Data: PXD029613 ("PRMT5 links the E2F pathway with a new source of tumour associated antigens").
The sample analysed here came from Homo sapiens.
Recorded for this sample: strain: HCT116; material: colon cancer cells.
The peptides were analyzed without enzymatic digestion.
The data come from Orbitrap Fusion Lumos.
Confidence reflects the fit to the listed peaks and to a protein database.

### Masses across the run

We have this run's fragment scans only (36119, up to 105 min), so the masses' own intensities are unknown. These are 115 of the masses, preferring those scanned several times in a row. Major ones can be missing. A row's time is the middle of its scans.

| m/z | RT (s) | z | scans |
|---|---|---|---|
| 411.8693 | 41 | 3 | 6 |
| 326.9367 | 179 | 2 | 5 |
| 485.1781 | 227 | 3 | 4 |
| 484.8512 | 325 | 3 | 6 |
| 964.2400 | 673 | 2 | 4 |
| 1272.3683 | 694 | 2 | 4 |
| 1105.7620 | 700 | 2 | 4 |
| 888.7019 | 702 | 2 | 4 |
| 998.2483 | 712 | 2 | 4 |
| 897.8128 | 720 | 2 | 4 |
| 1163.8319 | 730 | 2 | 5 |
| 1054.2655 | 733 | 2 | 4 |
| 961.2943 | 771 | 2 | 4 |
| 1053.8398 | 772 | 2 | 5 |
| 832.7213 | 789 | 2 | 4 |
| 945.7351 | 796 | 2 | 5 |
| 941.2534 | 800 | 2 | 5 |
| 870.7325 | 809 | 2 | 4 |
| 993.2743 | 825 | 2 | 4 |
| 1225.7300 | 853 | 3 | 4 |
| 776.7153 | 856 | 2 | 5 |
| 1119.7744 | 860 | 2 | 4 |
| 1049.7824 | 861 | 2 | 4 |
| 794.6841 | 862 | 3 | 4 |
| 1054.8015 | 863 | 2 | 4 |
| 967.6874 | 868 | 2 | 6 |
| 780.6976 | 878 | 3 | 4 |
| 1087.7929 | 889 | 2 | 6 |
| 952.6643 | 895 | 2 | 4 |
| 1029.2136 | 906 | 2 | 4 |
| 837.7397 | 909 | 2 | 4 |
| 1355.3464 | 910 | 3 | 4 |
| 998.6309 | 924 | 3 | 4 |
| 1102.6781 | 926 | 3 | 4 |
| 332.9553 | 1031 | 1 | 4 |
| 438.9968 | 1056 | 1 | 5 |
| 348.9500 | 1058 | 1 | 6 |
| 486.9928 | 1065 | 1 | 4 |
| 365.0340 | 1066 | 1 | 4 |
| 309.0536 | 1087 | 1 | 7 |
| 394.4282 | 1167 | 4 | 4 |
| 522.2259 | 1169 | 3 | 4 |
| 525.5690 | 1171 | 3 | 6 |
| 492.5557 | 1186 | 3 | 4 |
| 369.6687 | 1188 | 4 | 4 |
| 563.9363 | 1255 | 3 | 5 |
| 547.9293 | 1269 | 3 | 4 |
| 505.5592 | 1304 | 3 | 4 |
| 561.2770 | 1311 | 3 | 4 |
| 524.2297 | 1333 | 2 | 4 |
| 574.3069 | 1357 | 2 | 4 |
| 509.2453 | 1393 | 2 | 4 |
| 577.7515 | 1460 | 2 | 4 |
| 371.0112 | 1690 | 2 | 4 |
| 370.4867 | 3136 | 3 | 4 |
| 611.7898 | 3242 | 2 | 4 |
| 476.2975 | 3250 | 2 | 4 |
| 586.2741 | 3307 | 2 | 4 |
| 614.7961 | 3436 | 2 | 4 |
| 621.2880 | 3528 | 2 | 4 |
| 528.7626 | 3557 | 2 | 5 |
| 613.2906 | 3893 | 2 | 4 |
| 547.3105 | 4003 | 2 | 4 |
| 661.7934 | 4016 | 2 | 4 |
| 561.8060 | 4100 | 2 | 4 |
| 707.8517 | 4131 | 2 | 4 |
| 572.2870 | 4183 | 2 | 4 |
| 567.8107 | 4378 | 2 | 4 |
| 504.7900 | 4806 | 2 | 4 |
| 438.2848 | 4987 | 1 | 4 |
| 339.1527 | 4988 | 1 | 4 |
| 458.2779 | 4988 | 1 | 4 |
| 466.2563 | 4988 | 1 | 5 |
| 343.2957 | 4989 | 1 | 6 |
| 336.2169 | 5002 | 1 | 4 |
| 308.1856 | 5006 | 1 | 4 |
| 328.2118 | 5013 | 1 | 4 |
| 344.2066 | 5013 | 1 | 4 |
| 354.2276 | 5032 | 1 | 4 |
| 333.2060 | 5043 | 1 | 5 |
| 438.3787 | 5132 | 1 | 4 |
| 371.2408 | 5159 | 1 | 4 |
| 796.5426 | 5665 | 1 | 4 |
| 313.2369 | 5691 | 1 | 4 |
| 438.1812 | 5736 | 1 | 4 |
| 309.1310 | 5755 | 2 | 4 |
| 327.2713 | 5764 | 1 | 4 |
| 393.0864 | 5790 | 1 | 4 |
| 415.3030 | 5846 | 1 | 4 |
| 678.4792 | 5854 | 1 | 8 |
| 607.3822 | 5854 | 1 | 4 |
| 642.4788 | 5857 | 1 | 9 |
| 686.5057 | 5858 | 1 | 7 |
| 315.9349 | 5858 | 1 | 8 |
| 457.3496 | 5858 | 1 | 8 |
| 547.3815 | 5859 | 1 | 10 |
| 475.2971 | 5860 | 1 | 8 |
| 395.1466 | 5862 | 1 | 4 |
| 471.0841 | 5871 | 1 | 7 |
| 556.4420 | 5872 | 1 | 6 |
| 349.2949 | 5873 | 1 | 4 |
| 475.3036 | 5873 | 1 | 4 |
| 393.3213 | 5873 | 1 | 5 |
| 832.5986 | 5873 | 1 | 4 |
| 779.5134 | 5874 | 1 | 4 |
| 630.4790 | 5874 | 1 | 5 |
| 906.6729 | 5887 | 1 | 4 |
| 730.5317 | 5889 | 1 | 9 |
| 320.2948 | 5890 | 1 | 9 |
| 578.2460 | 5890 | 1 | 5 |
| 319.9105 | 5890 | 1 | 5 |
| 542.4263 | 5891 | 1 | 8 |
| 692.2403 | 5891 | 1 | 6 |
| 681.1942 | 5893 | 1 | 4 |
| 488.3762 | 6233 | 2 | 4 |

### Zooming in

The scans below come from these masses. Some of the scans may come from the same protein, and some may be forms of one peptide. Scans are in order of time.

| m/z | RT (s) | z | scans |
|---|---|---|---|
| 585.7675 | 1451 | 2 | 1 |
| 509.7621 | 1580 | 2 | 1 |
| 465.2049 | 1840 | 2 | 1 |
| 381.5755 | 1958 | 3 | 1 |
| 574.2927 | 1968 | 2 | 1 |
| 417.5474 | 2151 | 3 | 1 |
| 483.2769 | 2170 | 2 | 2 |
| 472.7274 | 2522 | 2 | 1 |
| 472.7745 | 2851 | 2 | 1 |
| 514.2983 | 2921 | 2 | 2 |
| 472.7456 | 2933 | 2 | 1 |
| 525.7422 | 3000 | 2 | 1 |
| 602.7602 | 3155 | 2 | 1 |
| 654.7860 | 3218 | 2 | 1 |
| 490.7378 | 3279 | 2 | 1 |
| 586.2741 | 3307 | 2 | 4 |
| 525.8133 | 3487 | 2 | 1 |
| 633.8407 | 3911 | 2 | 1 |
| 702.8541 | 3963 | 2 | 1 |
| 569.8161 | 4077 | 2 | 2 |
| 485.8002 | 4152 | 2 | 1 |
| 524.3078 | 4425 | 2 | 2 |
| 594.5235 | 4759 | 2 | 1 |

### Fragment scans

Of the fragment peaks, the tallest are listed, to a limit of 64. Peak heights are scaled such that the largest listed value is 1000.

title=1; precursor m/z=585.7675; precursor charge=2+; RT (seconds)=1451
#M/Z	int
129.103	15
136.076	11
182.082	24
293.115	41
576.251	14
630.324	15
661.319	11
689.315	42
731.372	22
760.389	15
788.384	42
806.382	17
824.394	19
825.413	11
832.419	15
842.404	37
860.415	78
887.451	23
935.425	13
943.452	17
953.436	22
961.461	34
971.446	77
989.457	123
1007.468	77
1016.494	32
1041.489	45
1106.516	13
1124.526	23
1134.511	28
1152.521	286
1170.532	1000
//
Fragment annotation:
136.08: immonium Y
182.08: y1+
293.12: y2-H2O+
630.32: b5+
731.37: b6+
825.41: y6+
832.42: a7+
842.40: b7-H2O+
860.42: b7+
961.46: a8+
971.45: b8-H2O+
989.46: b8+
1041.49: y8+
1170.53: precursor+
Suggested sequence: ESERKTEEY [0.99]
Source protein: Lipid scramblase CLPTM1L (CLPTM1L, Q96KA5)

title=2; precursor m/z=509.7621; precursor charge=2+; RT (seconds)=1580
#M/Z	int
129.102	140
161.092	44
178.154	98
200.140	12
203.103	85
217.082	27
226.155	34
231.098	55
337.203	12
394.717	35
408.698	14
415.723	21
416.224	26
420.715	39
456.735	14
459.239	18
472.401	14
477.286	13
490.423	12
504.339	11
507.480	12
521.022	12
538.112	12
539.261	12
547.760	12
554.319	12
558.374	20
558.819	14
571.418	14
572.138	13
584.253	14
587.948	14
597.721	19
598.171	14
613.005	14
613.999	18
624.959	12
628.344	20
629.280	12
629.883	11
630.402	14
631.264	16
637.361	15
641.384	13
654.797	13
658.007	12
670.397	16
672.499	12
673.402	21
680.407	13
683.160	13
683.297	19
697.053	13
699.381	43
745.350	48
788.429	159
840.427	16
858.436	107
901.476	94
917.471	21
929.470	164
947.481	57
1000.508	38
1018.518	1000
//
Fragment annotation:
161.09: y2+
203.10: a2+
231.10: b2+
337.20: y6++
394.72: y7++
420.72: b7-H2O++
459.24: y8++
558.37: y5+
673.40: y6+
745.35: b6+
788.43: y7+
840.43: b7-H2O+
858.44: b7+
901.48: a8+
917.47: y8+
929.47: b8+
1018.52: precursor+
Suggested sequence: TEDDRKLAA [0.99]
Source protein: Probable splicing factor YJU2B (YJU2B, P13994)

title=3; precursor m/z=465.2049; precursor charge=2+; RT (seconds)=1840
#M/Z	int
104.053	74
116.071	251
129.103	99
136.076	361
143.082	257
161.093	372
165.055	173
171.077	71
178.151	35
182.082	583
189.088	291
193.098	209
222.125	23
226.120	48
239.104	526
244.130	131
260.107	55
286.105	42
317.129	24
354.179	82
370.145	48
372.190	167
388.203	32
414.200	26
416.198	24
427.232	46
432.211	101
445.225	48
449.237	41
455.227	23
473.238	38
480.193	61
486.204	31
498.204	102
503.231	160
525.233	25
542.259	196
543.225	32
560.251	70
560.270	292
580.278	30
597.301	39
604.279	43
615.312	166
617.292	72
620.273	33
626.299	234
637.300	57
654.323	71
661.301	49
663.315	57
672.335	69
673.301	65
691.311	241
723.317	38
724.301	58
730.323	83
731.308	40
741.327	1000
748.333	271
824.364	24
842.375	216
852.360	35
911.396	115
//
Fragment annotation:
104.05: immonium M
136.08: immonium Y
161.09: a2+
171.08: b2-H2O+
182.08: y1+
189.09: b2+
239.10: y2+
244.13: internal DK
260.11: internal QM
286.11: b3-H2O+
317.13: internal QMG
370.15: y3+
372.19: internal DKQ
388.20: internal KQM
414.20: b4-H2O+
432.21: b4+
445.23: internal KQMG
473.24: internal TDKQ
480.19: y4-H2O+
498.20: y4+
503.23: internal DKQM
542.26: b5-H2O+
560.27: b5+
626.30: y5+
663.32: a6+
673.30: b6-H2O+
691.31: b6+
723.32: y6-H2O+
724.30: y6-NH3+
730.32: b7-H2O+
731.31: b7-NH3+
741.33: y6+
748.33: b7+
824.36: y7-H2O+
842.38: y7+
Suggested sequence: STDKQMGY [0.99]
Source protein: Eukaryotic translation initiation factor 3 subunit I (EIF3I, Q13347)

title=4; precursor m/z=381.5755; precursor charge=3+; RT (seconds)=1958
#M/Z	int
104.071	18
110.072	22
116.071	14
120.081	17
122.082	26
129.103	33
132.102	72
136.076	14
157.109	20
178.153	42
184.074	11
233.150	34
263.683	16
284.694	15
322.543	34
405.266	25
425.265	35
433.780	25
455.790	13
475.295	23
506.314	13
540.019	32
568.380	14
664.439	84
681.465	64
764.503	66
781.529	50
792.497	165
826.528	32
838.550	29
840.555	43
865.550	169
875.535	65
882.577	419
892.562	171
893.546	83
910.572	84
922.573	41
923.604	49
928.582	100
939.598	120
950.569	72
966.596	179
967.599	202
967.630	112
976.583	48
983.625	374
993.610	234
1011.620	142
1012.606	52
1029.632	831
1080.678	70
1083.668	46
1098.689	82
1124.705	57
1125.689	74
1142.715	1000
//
Fragment annotation:
132.10: y1+
157.11: b2++
233.15: y2+
284.69: b4++
405.27: b6++
455.79: b7++
506.31: b8++
568.38: b4+
664.44: b5-NH3+
681.47: b5+
792.50: b6-NH3+
882.58: a7+
892.56: b7-H2O+
893.55: b7-NH3+
910.57: b7+
983.63: a8+
993.61: b8-H2O+
1011.62: b8+
1142.72: precursor+
Suggested sequence: RRVRLQTTL [0.99]
Source protein: Nucleoprotein TPR (TPR, P12270)

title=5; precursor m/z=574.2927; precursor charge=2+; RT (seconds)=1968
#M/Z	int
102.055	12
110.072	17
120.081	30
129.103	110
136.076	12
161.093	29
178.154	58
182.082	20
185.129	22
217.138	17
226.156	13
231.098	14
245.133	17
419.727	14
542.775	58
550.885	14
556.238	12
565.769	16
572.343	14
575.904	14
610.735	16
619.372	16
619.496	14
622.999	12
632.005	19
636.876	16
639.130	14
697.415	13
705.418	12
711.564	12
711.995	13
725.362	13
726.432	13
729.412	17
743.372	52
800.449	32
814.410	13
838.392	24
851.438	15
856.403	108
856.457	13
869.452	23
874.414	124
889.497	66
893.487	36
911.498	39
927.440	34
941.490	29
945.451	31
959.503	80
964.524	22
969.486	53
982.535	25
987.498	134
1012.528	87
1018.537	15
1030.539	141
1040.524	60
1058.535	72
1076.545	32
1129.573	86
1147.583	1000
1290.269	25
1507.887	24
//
Fragment annotation:
102.06: a1+
161.09: y2+
231.10: a2+
725.36: b6-H2O+
743.37: b6+
800.45: y7-H2O+
856.40: b7-H2O+
874.41: b7+
889.50: y8+
959.50: a8+
969.49: b8-H2O+
987.50: b8+
1018.54: y9+
1030.54: a9+
1040.52: b9-H2O+
1058.54: b9+
1147.58: precursor+
Suggested sequence: EEAREKMLAA [0.99]
Source protein: Large neutral amino acids transporter small subunit 1 (SLC7A5, Q01650)

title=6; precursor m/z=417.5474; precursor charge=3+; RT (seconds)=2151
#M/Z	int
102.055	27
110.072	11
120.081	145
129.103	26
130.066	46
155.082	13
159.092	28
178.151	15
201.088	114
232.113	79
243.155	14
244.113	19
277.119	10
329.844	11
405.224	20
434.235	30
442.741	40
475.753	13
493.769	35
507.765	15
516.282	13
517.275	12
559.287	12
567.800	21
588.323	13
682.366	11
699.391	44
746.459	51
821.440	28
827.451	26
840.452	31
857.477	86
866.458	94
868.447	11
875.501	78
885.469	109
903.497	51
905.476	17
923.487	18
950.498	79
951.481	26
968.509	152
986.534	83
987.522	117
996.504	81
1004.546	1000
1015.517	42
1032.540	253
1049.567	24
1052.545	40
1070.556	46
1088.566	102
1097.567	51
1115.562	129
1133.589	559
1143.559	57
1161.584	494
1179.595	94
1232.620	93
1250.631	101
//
Fragment annotation:
102.06: a1+
120.08: immonium F
159.09: immonium W
201.09: y2-H2O+
434.24: b6-H2O++
507.77: b7-H2O++
682.37: b5-NH3+
699.39: b5+
857.48: a6+
868.45: b6-NH3+
885.47: b6+
1004.55: a7+
1015.52: b7-NH3+
1032.54: b7+
1133.59: a8+
1143.56: b8-H2O+
1161.58: b8+
1250.63: precursor+
Suggested sequence: EERRKWFEA [0.99]
Source protein: TRIO and F-actin-binding protein (TRIOBP, Q9H2D6)

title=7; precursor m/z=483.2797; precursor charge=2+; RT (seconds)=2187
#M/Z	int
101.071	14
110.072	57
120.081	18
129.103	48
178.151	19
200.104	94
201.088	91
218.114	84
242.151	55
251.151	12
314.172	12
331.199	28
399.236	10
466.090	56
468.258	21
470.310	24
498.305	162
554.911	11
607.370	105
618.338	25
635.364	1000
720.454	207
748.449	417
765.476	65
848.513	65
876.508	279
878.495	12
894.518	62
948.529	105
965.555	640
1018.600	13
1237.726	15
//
Fragment annotation:
101.07: immonium Q
110.07: immonium H
200.10: y2-H2O+
201.09: y2-NH3+
218.11: y2+
242.15: internal IQ
251.15: internal HI
314.17: y3-NH3+
331.20: y3+
399.24: b3+
468.26: y4+
470.31: a4+
498.31: b4+
607.37: a5+
618.34: b5-NH3+
635.36: b5+
720.45: a6+
748.45: b6+
848.51: a7+
876.51: b7+
965.56: precursor+
Suggested sequence: REIVHIQA [0.50]; else REIVHLQA [0.50]
The I/L forms fit the peaks equally well.
Source protein: Tubulin beta chain (TUBB, P07437) (or a close relative)

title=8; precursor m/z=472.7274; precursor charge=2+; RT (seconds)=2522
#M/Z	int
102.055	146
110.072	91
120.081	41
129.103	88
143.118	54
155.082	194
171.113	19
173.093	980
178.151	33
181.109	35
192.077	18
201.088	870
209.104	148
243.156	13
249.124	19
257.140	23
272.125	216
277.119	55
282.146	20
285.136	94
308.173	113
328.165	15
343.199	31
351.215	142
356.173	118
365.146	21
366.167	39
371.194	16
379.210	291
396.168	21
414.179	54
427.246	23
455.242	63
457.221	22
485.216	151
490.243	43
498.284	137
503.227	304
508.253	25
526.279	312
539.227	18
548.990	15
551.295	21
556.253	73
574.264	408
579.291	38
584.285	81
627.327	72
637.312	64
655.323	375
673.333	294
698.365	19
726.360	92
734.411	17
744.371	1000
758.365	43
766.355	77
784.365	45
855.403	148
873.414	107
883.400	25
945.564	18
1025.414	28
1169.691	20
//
Fragment annotation:
102.06: immonium E
110.07: immonium H
120.08: immonium F
143.12: internal AV-CO
171.11: internal AV
173.09: a2+
181.11: internal AH-CO
201.09: b2+
209.10: internal AH
249.12: internal FE-CO
257.14: internal HF-CO
272.13: b3+
277.12: internal FE
285.14: internal HF
308.17: internal VAH
328.17: y6-H2O++
343.20: a4+
356.17: internal AHF
366.17: y3+
371.19: b4+
379.21: internal AVAH
396.17: internal HFE-H2O
414.18: internal HFE
455.24: internal VAHF
485.22: y4-H2O+
503.23: y4+
551.30: a6+
556.25: y5-H2O+
574.26: y5+
579.29: b6+
655.32: y6-H2O+
673.33: y6+
698.37: a7+
726.36: b7+
744.37: y7+
855.40: b8+
873.41: y8+
Suggested sequence: AEAVAHFEA [0.99]
Source protein: F-box only protein 46 (FBXO46, Q6PJ61)

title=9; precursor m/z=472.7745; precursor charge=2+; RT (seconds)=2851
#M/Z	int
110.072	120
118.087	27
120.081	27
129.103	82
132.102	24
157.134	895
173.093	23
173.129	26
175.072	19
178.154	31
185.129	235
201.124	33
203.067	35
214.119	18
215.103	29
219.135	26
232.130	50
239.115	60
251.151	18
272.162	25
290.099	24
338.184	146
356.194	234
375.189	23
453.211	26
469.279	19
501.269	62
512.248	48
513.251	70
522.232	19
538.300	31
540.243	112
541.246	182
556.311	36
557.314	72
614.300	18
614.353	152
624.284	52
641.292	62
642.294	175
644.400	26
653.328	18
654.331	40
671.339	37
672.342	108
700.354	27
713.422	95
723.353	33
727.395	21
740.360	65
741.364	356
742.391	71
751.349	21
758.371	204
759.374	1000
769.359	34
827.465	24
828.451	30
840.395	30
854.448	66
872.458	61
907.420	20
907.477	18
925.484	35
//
Fragment annotation:
118.09: y1+
214.12: y2-H2O+
215.10: y2-NH3+
232.13: y2+
501.27: b5+
614.35: b6+
713.42: b7+
827.47: b8+
Suggested sequence: KSGEVLVNV [0.80]; else something unlisted [0.20]
Source protein: Eukaryotic translation initiation factor 3 subunit I (EIF3I, Q13347), if the peptide is right
Further peaks fit a co-eluting peptide: ALSDSIHTV, 2+, precursor 471.75. Ions: b2+ 185.13, y2+ 219.14, b3+ 272.16, y3+ 356.19, y4+ 469.28, y5+ 556.31, y6+ 671.34, y7+ 758.37

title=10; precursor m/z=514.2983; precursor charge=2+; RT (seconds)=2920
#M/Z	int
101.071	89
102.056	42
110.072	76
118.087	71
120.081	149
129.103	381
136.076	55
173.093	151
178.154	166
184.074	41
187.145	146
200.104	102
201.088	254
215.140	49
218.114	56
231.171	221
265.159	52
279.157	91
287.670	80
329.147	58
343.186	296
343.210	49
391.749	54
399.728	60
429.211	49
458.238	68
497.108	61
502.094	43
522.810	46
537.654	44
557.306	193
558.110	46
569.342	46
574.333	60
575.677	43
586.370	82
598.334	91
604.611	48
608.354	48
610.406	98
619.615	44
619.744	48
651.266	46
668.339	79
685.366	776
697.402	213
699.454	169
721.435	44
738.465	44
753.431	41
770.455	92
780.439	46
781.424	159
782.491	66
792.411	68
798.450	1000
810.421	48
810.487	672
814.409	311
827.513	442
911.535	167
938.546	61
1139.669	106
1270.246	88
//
Fragment annotation:
101.07: immonium Q
102.06: immonium E
173.09: a2+
200.10: y2-H2O+
201.09: b2+
218.11: y2+
329.15: b3+
569.34: y5-NH3+
586.37: y5+
598.33: b5+
697.40: b6+
699.45: y6+
782.49: a7+
810.49: b7+
827.51: y7+
938.55: b8+
Suggested sequence: AEQLRVLQA [0.99]
Source protein: Zinc fingers and homeoboxes protein 1 (ZHX1, Q9UKY1)

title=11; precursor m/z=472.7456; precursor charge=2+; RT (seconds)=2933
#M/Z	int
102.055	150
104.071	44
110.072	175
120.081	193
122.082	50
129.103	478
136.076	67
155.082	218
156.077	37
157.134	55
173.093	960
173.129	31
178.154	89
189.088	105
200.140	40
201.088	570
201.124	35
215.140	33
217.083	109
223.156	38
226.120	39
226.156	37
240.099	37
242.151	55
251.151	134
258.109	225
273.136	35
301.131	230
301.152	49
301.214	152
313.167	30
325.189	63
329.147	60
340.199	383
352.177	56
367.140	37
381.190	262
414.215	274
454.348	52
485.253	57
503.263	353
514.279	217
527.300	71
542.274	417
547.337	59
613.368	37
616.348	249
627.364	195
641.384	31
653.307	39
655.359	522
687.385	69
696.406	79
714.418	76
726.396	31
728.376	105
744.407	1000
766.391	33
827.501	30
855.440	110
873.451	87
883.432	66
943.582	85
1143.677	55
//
Fragment annotation:
102.06: immonium E
110.07: immonium H
136.08: immonium Y
173.09: a2+
201.09: b2+
223.16: internal HL-CO
240.10: b3-H2O+
242.15: internal GAI
251.15: internal HL
258.11: b3+
273.14: internal YH-CO
301.13: internal YH
301.15: a4+
329.15: b4+
340.20: y3+
414.22: internal IYH
485.25: y4-H2O+
503.26: y4+
527.30: internal IYHL
616.35: y5+
687.39: y6+
744.41: y7+
855.44: b8+
873.45: y8+
Suggested sequence: AEGAIYHLA [0.99]
Source protein: Popeye domain-containing protein 3 (POPDC3, Q9HBV1)

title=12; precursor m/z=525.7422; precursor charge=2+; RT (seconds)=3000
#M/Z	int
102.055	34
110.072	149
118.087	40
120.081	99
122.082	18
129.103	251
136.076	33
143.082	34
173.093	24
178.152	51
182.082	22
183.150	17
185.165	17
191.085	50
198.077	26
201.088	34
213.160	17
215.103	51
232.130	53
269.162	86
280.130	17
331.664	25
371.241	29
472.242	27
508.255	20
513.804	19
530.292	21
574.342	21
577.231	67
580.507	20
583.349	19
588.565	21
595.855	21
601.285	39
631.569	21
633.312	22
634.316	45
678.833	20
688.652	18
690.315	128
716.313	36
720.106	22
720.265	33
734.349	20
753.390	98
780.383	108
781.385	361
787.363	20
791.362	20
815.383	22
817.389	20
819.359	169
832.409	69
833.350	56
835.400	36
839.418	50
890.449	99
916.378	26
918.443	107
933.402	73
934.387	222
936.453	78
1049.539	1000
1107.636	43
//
Fragment annotation:
102.06: immonium E
118.09: y1+
191.09: a2+
215.10: y2-NH3+
232.13: y2+
577.23: b5+
690.32: b6+
791.36: a7+
815.38: y7-NH3+
819.36: b7+
832.41: y7+
916.38: b8-NH3+
933.40: b8+
Suggested sequence: SMKDDLENV [0.95]
Source protein: Integrin beta-1 (ITGB1, P05556)

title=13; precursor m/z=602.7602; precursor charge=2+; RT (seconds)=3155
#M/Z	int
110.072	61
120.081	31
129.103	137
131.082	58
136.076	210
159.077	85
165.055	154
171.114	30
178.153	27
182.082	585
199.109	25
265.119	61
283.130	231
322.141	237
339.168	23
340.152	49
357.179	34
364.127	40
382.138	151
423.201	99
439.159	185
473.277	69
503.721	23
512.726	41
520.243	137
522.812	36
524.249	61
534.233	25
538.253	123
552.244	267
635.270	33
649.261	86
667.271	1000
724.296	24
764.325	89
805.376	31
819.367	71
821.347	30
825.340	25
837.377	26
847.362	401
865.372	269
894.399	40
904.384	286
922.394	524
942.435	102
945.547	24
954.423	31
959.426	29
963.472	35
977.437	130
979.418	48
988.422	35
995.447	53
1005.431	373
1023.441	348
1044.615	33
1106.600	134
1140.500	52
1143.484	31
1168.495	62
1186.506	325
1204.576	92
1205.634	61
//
Fragment annotation:
110.07: immonium H
131.08: internal TG-CO
136.08: immonium Y
159.08: internal TG
171.11: internal GI
182.08: y1+
199.11: internal PT
265.12: y2-H2O+
283.13: y2+
322.14: y3-H2O+
340.15: y3+
357.18: internal PTGT
364.13: b3-H2O+
382.14: b3+
423.20: internal HGID
439.16: b4+
520.24: y5-H2O+
524.25: a5+
534.23: b5-H2O+
538.25: y5+
552.24: b5+
635.27: y6-H2O+
649.26: b6-H2O+
667.27: b6+
764.33: b7+
805.38: y8-H2O+
837.38: a8+
847.36: b8-H2O+
865.37: b8+
894.40: a9+
904.38: b9-H2O+
922.39: b9+
942.44: y9-H2O+
995.45: a10+
1005.43: b10-H2O+
1023.44: b10+
Suggested sequence: DEHGIDPTGTY [0.99]
Source protein: Tubulin beta chain (TUBB, P07437) (or a close relative)

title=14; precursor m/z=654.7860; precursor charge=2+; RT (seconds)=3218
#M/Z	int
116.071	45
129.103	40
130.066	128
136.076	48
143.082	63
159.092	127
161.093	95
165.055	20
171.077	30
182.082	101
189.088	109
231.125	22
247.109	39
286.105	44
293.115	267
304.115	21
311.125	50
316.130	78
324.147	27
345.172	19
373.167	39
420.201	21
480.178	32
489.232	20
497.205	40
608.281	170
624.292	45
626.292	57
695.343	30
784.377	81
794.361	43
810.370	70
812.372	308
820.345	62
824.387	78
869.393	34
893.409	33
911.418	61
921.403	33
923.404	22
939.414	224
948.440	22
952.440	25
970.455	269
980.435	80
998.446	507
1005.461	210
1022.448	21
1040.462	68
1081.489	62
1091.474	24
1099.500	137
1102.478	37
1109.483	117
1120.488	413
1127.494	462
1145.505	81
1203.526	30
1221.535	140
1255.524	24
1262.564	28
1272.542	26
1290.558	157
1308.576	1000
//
Fragment annotation:
136.08: immonium Y
159.09: immonium W
161.09: a2+
171.08: b2-H2O+
182.08: y1+
189.09: b2+
286.11: b3-H2O+
293.12: y2-H2O+
304.12: b3+
311.13: y2+
316.13: internal WE
324.15: internal HW
345.17: internal WW-CO
373.17: internal WW
489.23: b5+
497.21: y3+
608.28: b6-H2O+
626.29: b6+
784.38: a7+
794.36: b7-H2O+
812.37: b7+
820.35: y5+
948.44: y6+
970.46: a8+
980.44: b8-H2O+
998.45: b8+
1005.46: y7+
1099.50: a9+
1102.48: y8-H2O+
1109.48: b9-H2O+
1120.49: y8+
1127.49: b9+
1203.53: y9-H2O+
1221.54: y9+
1308.58: precursor+
Suggested sequence: STDGKHWWEY [0.99]
Source protein: Cyclin-T1 (CCNT1, O60563) (or a close relative)

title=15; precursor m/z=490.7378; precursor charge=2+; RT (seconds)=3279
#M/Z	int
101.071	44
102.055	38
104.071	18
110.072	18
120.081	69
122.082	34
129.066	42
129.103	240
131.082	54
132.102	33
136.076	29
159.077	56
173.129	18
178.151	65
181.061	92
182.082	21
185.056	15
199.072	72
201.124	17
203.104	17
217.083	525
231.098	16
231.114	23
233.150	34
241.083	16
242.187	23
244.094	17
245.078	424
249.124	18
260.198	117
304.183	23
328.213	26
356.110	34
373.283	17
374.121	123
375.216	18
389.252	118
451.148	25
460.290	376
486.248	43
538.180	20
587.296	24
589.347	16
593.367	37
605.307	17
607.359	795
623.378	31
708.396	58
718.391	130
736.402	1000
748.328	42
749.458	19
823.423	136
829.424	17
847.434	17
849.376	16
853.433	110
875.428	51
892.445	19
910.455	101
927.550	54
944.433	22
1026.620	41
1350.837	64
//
Fragment annotation:
102.06: immonium E
120.08: immonium F
132.10: y1+
217.08: a2+
233.15: y2+
245.08: b2+
304.18: y5++
356.11: b3-H2O+
374.12: b3+
375.22: internal FAR
389.25: y3+
460.29: y4+
589.35: y5-H2O+
607.36: y5+
718.39: y6-H2O+
736.40: y6+
748.33: b6+
847.43: y7-H2O+
849.38: b7+
Suggested sequence: DEEFARTL [0.99]
Source protein: Replication factor C subunit 1 (RFC1, P35251)
Further peaks fit a co-eluting peptide: ASDDGYIKI, 2+, precursor 491.25. Ions: b2+ 159.08, y2+ 260.20, y3+ 373.28, y5+ 593.37, y6+ 708.40, y7+ 823.42, y8+ 910.46

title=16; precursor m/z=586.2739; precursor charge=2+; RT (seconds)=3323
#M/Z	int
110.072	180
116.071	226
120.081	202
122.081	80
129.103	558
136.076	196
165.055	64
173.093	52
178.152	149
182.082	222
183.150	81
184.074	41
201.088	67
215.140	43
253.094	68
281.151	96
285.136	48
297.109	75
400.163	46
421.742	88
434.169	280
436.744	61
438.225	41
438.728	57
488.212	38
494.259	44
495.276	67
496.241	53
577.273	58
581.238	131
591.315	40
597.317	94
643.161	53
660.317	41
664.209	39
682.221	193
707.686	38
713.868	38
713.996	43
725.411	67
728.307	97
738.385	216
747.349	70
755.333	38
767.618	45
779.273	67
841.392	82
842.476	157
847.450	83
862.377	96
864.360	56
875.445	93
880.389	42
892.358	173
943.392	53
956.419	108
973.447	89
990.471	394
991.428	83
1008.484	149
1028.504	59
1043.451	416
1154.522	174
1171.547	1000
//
Fragment annotation:
110.07: immonium H
120.08: immonium F
136.08: immonium Y
182.08: y1+
297.11: y2+
400.16: internal FHD
434.17: y3+
438.23: b7++
577.27: precursor-H2O++
581.24: y4+
591.32: b5+
728.31: y5+
738.39: b6+
841.39: y6+
847.45: a7+
875.45: b7+
956.42: y7+
973.45: b8-NH3+
990.47: b8+
1043.45: y8+
1171.55: precursor+
Suggested sequence: KSDLFFHDY [0.99]
Source protein: Replication factor C subunit 1 (RFC1, P35251)

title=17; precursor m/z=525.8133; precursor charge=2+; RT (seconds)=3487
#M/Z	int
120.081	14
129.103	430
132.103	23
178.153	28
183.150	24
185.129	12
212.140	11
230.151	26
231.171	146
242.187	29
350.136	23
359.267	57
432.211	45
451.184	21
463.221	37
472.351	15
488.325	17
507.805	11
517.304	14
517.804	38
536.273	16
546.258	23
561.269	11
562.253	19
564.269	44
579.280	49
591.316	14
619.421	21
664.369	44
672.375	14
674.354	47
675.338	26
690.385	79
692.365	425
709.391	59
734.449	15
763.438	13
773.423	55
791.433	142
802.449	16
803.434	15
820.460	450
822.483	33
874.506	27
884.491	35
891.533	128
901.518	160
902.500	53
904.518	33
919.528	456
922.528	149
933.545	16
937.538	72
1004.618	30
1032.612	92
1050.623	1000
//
Fragment annotation:
120.08: immonium F
132.10: y1+
212.14: b2-H2O+
230.15: b2+
231.17: y2+
242.19: internal LK
350.14: internal SDF
359.27: y3+
432.21: b4+
451.18: internal TSDF
463.22: internal SDFL
472.35: y4+
488.33: internal FLKV
517.30: precursor-NH3++
561.27: b5-H2O+
562.25: b5-NH3+
579.28: b5+
619.42: y5+
664.37: a6+
674.35: b6-H2O+
675.34: b6-NH3+
692.37: b6+
734.45: y6+
802.45: b7-H2O+
803.43: b7-NH3+
820.46: b7+
891.53: a8+
901.52: b8-H2O+
902.50: b8-NH3+
904.52: y8-H2O+
919.53: b8+
922.53: y8+
1050.62: precursor+
Suggested sequence: KTSDFLKVL [0.99]
Source protein: Actin-related protein 2/3 complex subunit 2 (ARPC2, O15144)

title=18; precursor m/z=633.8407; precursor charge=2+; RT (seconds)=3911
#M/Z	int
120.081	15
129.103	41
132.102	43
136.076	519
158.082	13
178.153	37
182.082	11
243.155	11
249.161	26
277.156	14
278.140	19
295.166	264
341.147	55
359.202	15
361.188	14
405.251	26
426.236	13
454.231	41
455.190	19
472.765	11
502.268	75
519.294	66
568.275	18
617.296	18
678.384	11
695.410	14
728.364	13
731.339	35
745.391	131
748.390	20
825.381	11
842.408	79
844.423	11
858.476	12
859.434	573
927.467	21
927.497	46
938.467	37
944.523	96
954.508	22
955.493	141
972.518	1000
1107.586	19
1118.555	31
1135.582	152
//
Fragment annotation:
132.10: y1+
136.08: immonium Y
277.16: y2-H2O+
295.17: y2+
341.15: internal NPE
405.25: b3+
454.23: internal PENI
455.19: internal NPEN
502.27: b4-NH3+
519.29: b4+
617.30: internal PENIY
728.36: b6-NH3+
745.39: b6+
748.39: y6+
842.41: b7-NH3+
844.42: y7-H2O+
859.43: b7+
944.52: a8+
954.51: b8-H2O+
955.49: b8-NH3+
972.52: b8+
1107.59: a9+
1118.56: b9-NH3+
1135.58: b9+
Suggested sequence: KLYNPENIYL [0.99]
Source protein: Tubulin gamma-2 chain (TUBG2, Q9NRH3) (or a close relative)

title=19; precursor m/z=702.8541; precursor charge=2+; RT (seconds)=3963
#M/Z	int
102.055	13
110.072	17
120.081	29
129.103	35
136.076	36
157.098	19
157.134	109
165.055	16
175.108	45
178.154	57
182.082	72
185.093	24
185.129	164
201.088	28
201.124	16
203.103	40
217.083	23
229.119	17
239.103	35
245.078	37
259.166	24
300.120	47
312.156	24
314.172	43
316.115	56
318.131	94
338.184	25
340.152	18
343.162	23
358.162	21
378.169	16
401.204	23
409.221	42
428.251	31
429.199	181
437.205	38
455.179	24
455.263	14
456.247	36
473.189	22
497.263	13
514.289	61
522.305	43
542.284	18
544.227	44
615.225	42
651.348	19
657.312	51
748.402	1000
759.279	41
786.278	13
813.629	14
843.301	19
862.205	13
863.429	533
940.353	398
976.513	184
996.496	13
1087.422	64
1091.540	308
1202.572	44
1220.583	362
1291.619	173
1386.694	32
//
Fragment annotation:
102.06: immonium E
136.08: immonium Y
157.13: a2+
182.08: y1+
185.13: b2+
201.09: internal AE
201.12: internal DI-CO
217.08: internal ED-CO
229.12: internal DI
245.08: internal ED
314.17: b3+
316.12: internal AED
338.18: y2+
340.15: internal EDI-H2O
358.16: internal EDI
401.20: a4+
409.22: y3+
429.20: b4+
473.19: internal EDID
514.29: a5+
522.31: y4+
542.28: b5+
651.35: y5+
657.31: b6+
748.40: y6+
863.43: y7+
976.51: y8+
996.50: b9+
1091.54: y9+
1202.57: y10-H2O+
1220.58: y10+
1291.62: y11+
Suggested sequence: LAEDIDPELARY [0.99]
Source protein: Hepatocyte growth factor-regulated tyrosine kinase substrate (HGS, O14964)

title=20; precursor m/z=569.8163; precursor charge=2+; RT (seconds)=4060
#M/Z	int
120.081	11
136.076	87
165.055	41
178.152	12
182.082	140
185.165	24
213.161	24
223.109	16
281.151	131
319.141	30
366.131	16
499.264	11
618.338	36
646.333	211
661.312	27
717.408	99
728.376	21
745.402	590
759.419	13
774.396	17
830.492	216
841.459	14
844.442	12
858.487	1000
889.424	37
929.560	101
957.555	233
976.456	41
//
Fragment annotation:
120.08: immonium F
136.08: immonium Y
182.08: y1+
185.17: internal VI-CO
213.16: internal VI
281.15: y2+
499.26: b4+
618.34: a5+
646.33: b5+
717.41: a6+
728.38: b6-NH3+
745.40: b6+
830.49: a7+
841.46: b7-NH3+
858.49: b7+
929.56: a8+
957.56: b8+
Suggested sequence: IRDNFVIVY [0.99]
Source protein: AP-1 complex subunit mu-2 (AP1M2, Q9Y6Q5)

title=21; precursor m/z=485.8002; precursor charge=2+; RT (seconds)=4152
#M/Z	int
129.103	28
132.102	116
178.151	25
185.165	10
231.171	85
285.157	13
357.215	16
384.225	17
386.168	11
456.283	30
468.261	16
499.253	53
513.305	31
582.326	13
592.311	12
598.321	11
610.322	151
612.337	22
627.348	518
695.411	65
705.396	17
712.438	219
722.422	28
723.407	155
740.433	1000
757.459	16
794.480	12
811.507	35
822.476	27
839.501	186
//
Fragment annotation:
132.10: y1+
231.17: y2+
285.16: internal GNI
357.22: b3+
384.23: internal VGNI
386.17: internal DVGN
456.28: b4+
513.31: b5+
610.32: b6-NH3+
627.35: b6+
712.44: a7+
722.42: b7-H2O+
723.41: b7-NH3+
740.43: b7+
811.51: a8+
822.48: b8-NH3+
839.50: b8+
Suggested sequence: KLDVGNIVL [0.99]
Source protein: Large neutral amino acids transporter small subunit 1 (SLC7A5, Q01650)

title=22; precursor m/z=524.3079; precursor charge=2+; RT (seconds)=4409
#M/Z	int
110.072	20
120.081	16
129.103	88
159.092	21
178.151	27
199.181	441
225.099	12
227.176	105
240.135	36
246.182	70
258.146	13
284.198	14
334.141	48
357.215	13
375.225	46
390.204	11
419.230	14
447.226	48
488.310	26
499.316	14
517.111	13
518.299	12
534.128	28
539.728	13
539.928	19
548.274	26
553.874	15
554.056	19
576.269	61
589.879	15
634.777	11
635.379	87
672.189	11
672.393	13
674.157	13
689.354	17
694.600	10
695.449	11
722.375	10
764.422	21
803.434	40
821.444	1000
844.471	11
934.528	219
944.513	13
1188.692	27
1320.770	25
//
Fragment annotation:
120.08: immonium F
199.18: a2+
227.18: b2+
240.14: internal EK-H2O
246.18: y2+
258.15: internal EK
284.20: b3+
334.14: internal GEF
357.22: y3-H2O+
375.23: y3+
390.20: internal EFL
447.23: internal IGEF
488.31: y4+
518.30: internal FLEK
635.38: y5+
764.42: y6+
803.43: y7-H2O+
821.44: y7+
934.53: y8+
Suggested sequence: LIGEFLEKV [0.99]
Source protein: mRNA cap guanine-N(7) methyltransferase (RNMT, O43148)

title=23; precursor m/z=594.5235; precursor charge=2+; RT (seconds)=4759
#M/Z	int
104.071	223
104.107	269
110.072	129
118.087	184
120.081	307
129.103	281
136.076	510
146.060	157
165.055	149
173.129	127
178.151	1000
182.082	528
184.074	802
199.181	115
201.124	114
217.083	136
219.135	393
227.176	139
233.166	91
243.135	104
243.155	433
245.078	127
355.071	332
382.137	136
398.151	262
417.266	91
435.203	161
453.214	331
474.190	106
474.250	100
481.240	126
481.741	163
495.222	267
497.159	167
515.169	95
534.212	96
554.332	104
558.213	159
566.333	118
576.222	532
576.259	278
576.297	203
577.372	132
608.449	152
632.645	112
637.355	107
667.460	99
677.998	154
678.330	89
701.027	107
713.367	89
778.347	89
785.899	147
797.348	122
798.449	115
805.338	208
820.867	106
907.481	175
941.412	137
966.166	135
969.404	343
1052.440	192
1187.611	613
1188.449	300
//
Fragment annotation: -
Suggested sequence: unassigned

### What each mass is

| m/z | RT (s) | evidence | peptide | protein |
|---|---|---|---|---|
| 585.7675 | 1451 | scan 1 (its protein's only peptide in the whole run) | ESERKTEEY | CLPTM1L (rests on one peptide) |
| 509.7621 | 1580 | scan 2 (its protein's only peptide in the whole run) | TEDDRKLAA | YJU2B (rests on one peptide) |
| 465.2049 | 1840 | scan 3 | STDKQMGY | EIF3I |
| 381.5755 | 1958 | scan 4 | RRVRLQTTL | TPR |
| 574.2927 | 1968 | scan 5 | EEAREKMLAA | SLC7A5 |
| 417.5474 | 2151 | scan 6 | EERRKWFEA | TRIOBP |
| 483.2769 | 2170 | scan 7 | REIVHIQA (I or L uncertain) | TUBB (or a close relative) |
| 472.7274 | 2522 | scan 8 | AEAVAHFEA | FBXO46 |
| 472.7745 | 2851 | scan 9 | KSGEVLVNV (uncertain) | EIF3I, if the peptide is right |
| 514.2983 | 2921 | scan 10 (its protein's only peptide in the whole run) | AEQLRVLQA | ZHX1 (rests on one peptide) |
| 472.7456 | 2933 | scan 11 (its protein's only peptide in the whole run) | AEGAIYHLA | POPDC3 (rests on one peptide) |
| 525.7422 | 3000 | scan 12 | SMKDDLENV | ITGB1 |
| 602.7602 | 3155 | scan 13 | DEHGIDPTGTY | TUBB (or a close relative) |
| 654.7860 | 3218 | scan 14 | STDGKHWWEY | CCNT1 (or a close relative) |
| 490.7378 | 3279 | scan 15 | DEEFARTL | RFC1 |
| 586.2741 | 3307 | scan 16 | KSDLFFHDY | RFC1 |
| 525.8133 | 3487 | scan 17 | KTSDFLKVL | ARPC2 |
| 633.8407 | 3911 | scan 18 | KLYNPENIYL | TUBG2 (or a close relative) |
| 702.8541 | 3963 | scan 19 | LAEDIDPELARY | HGS |
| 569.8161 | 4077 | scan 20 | IRDNFVIVY | AP1M2 |
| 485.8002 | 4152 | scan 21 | KLDVGNIVL | SLC7A5 |
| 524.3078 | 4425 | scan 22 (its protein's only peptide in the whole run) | LIGEFLEKV | RNMT (rests on one peptide) |
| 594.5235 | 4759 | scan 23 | unknown | - |

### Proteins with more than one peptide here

- Scans 5 and 21: 2 peptides of Large neutral amino acids transporter small subunit 1 (SLC7A5, Q01650). These scans cover residues 20-29 and 237-245 of its 507 residues.
- Scans 7 and 13: 2 peptides of Tubulin beta chain (TUBB, P07437). These scans cover residues 2-9 and 26-36 of its 444 residues. Each could also come from a close relative.
- Scans 15 and 16: 2 peptides of Replication factor C subunit 1 (RFC1, P35251). These scans cover residues 222-229 and 870-878 of its 1148 residues.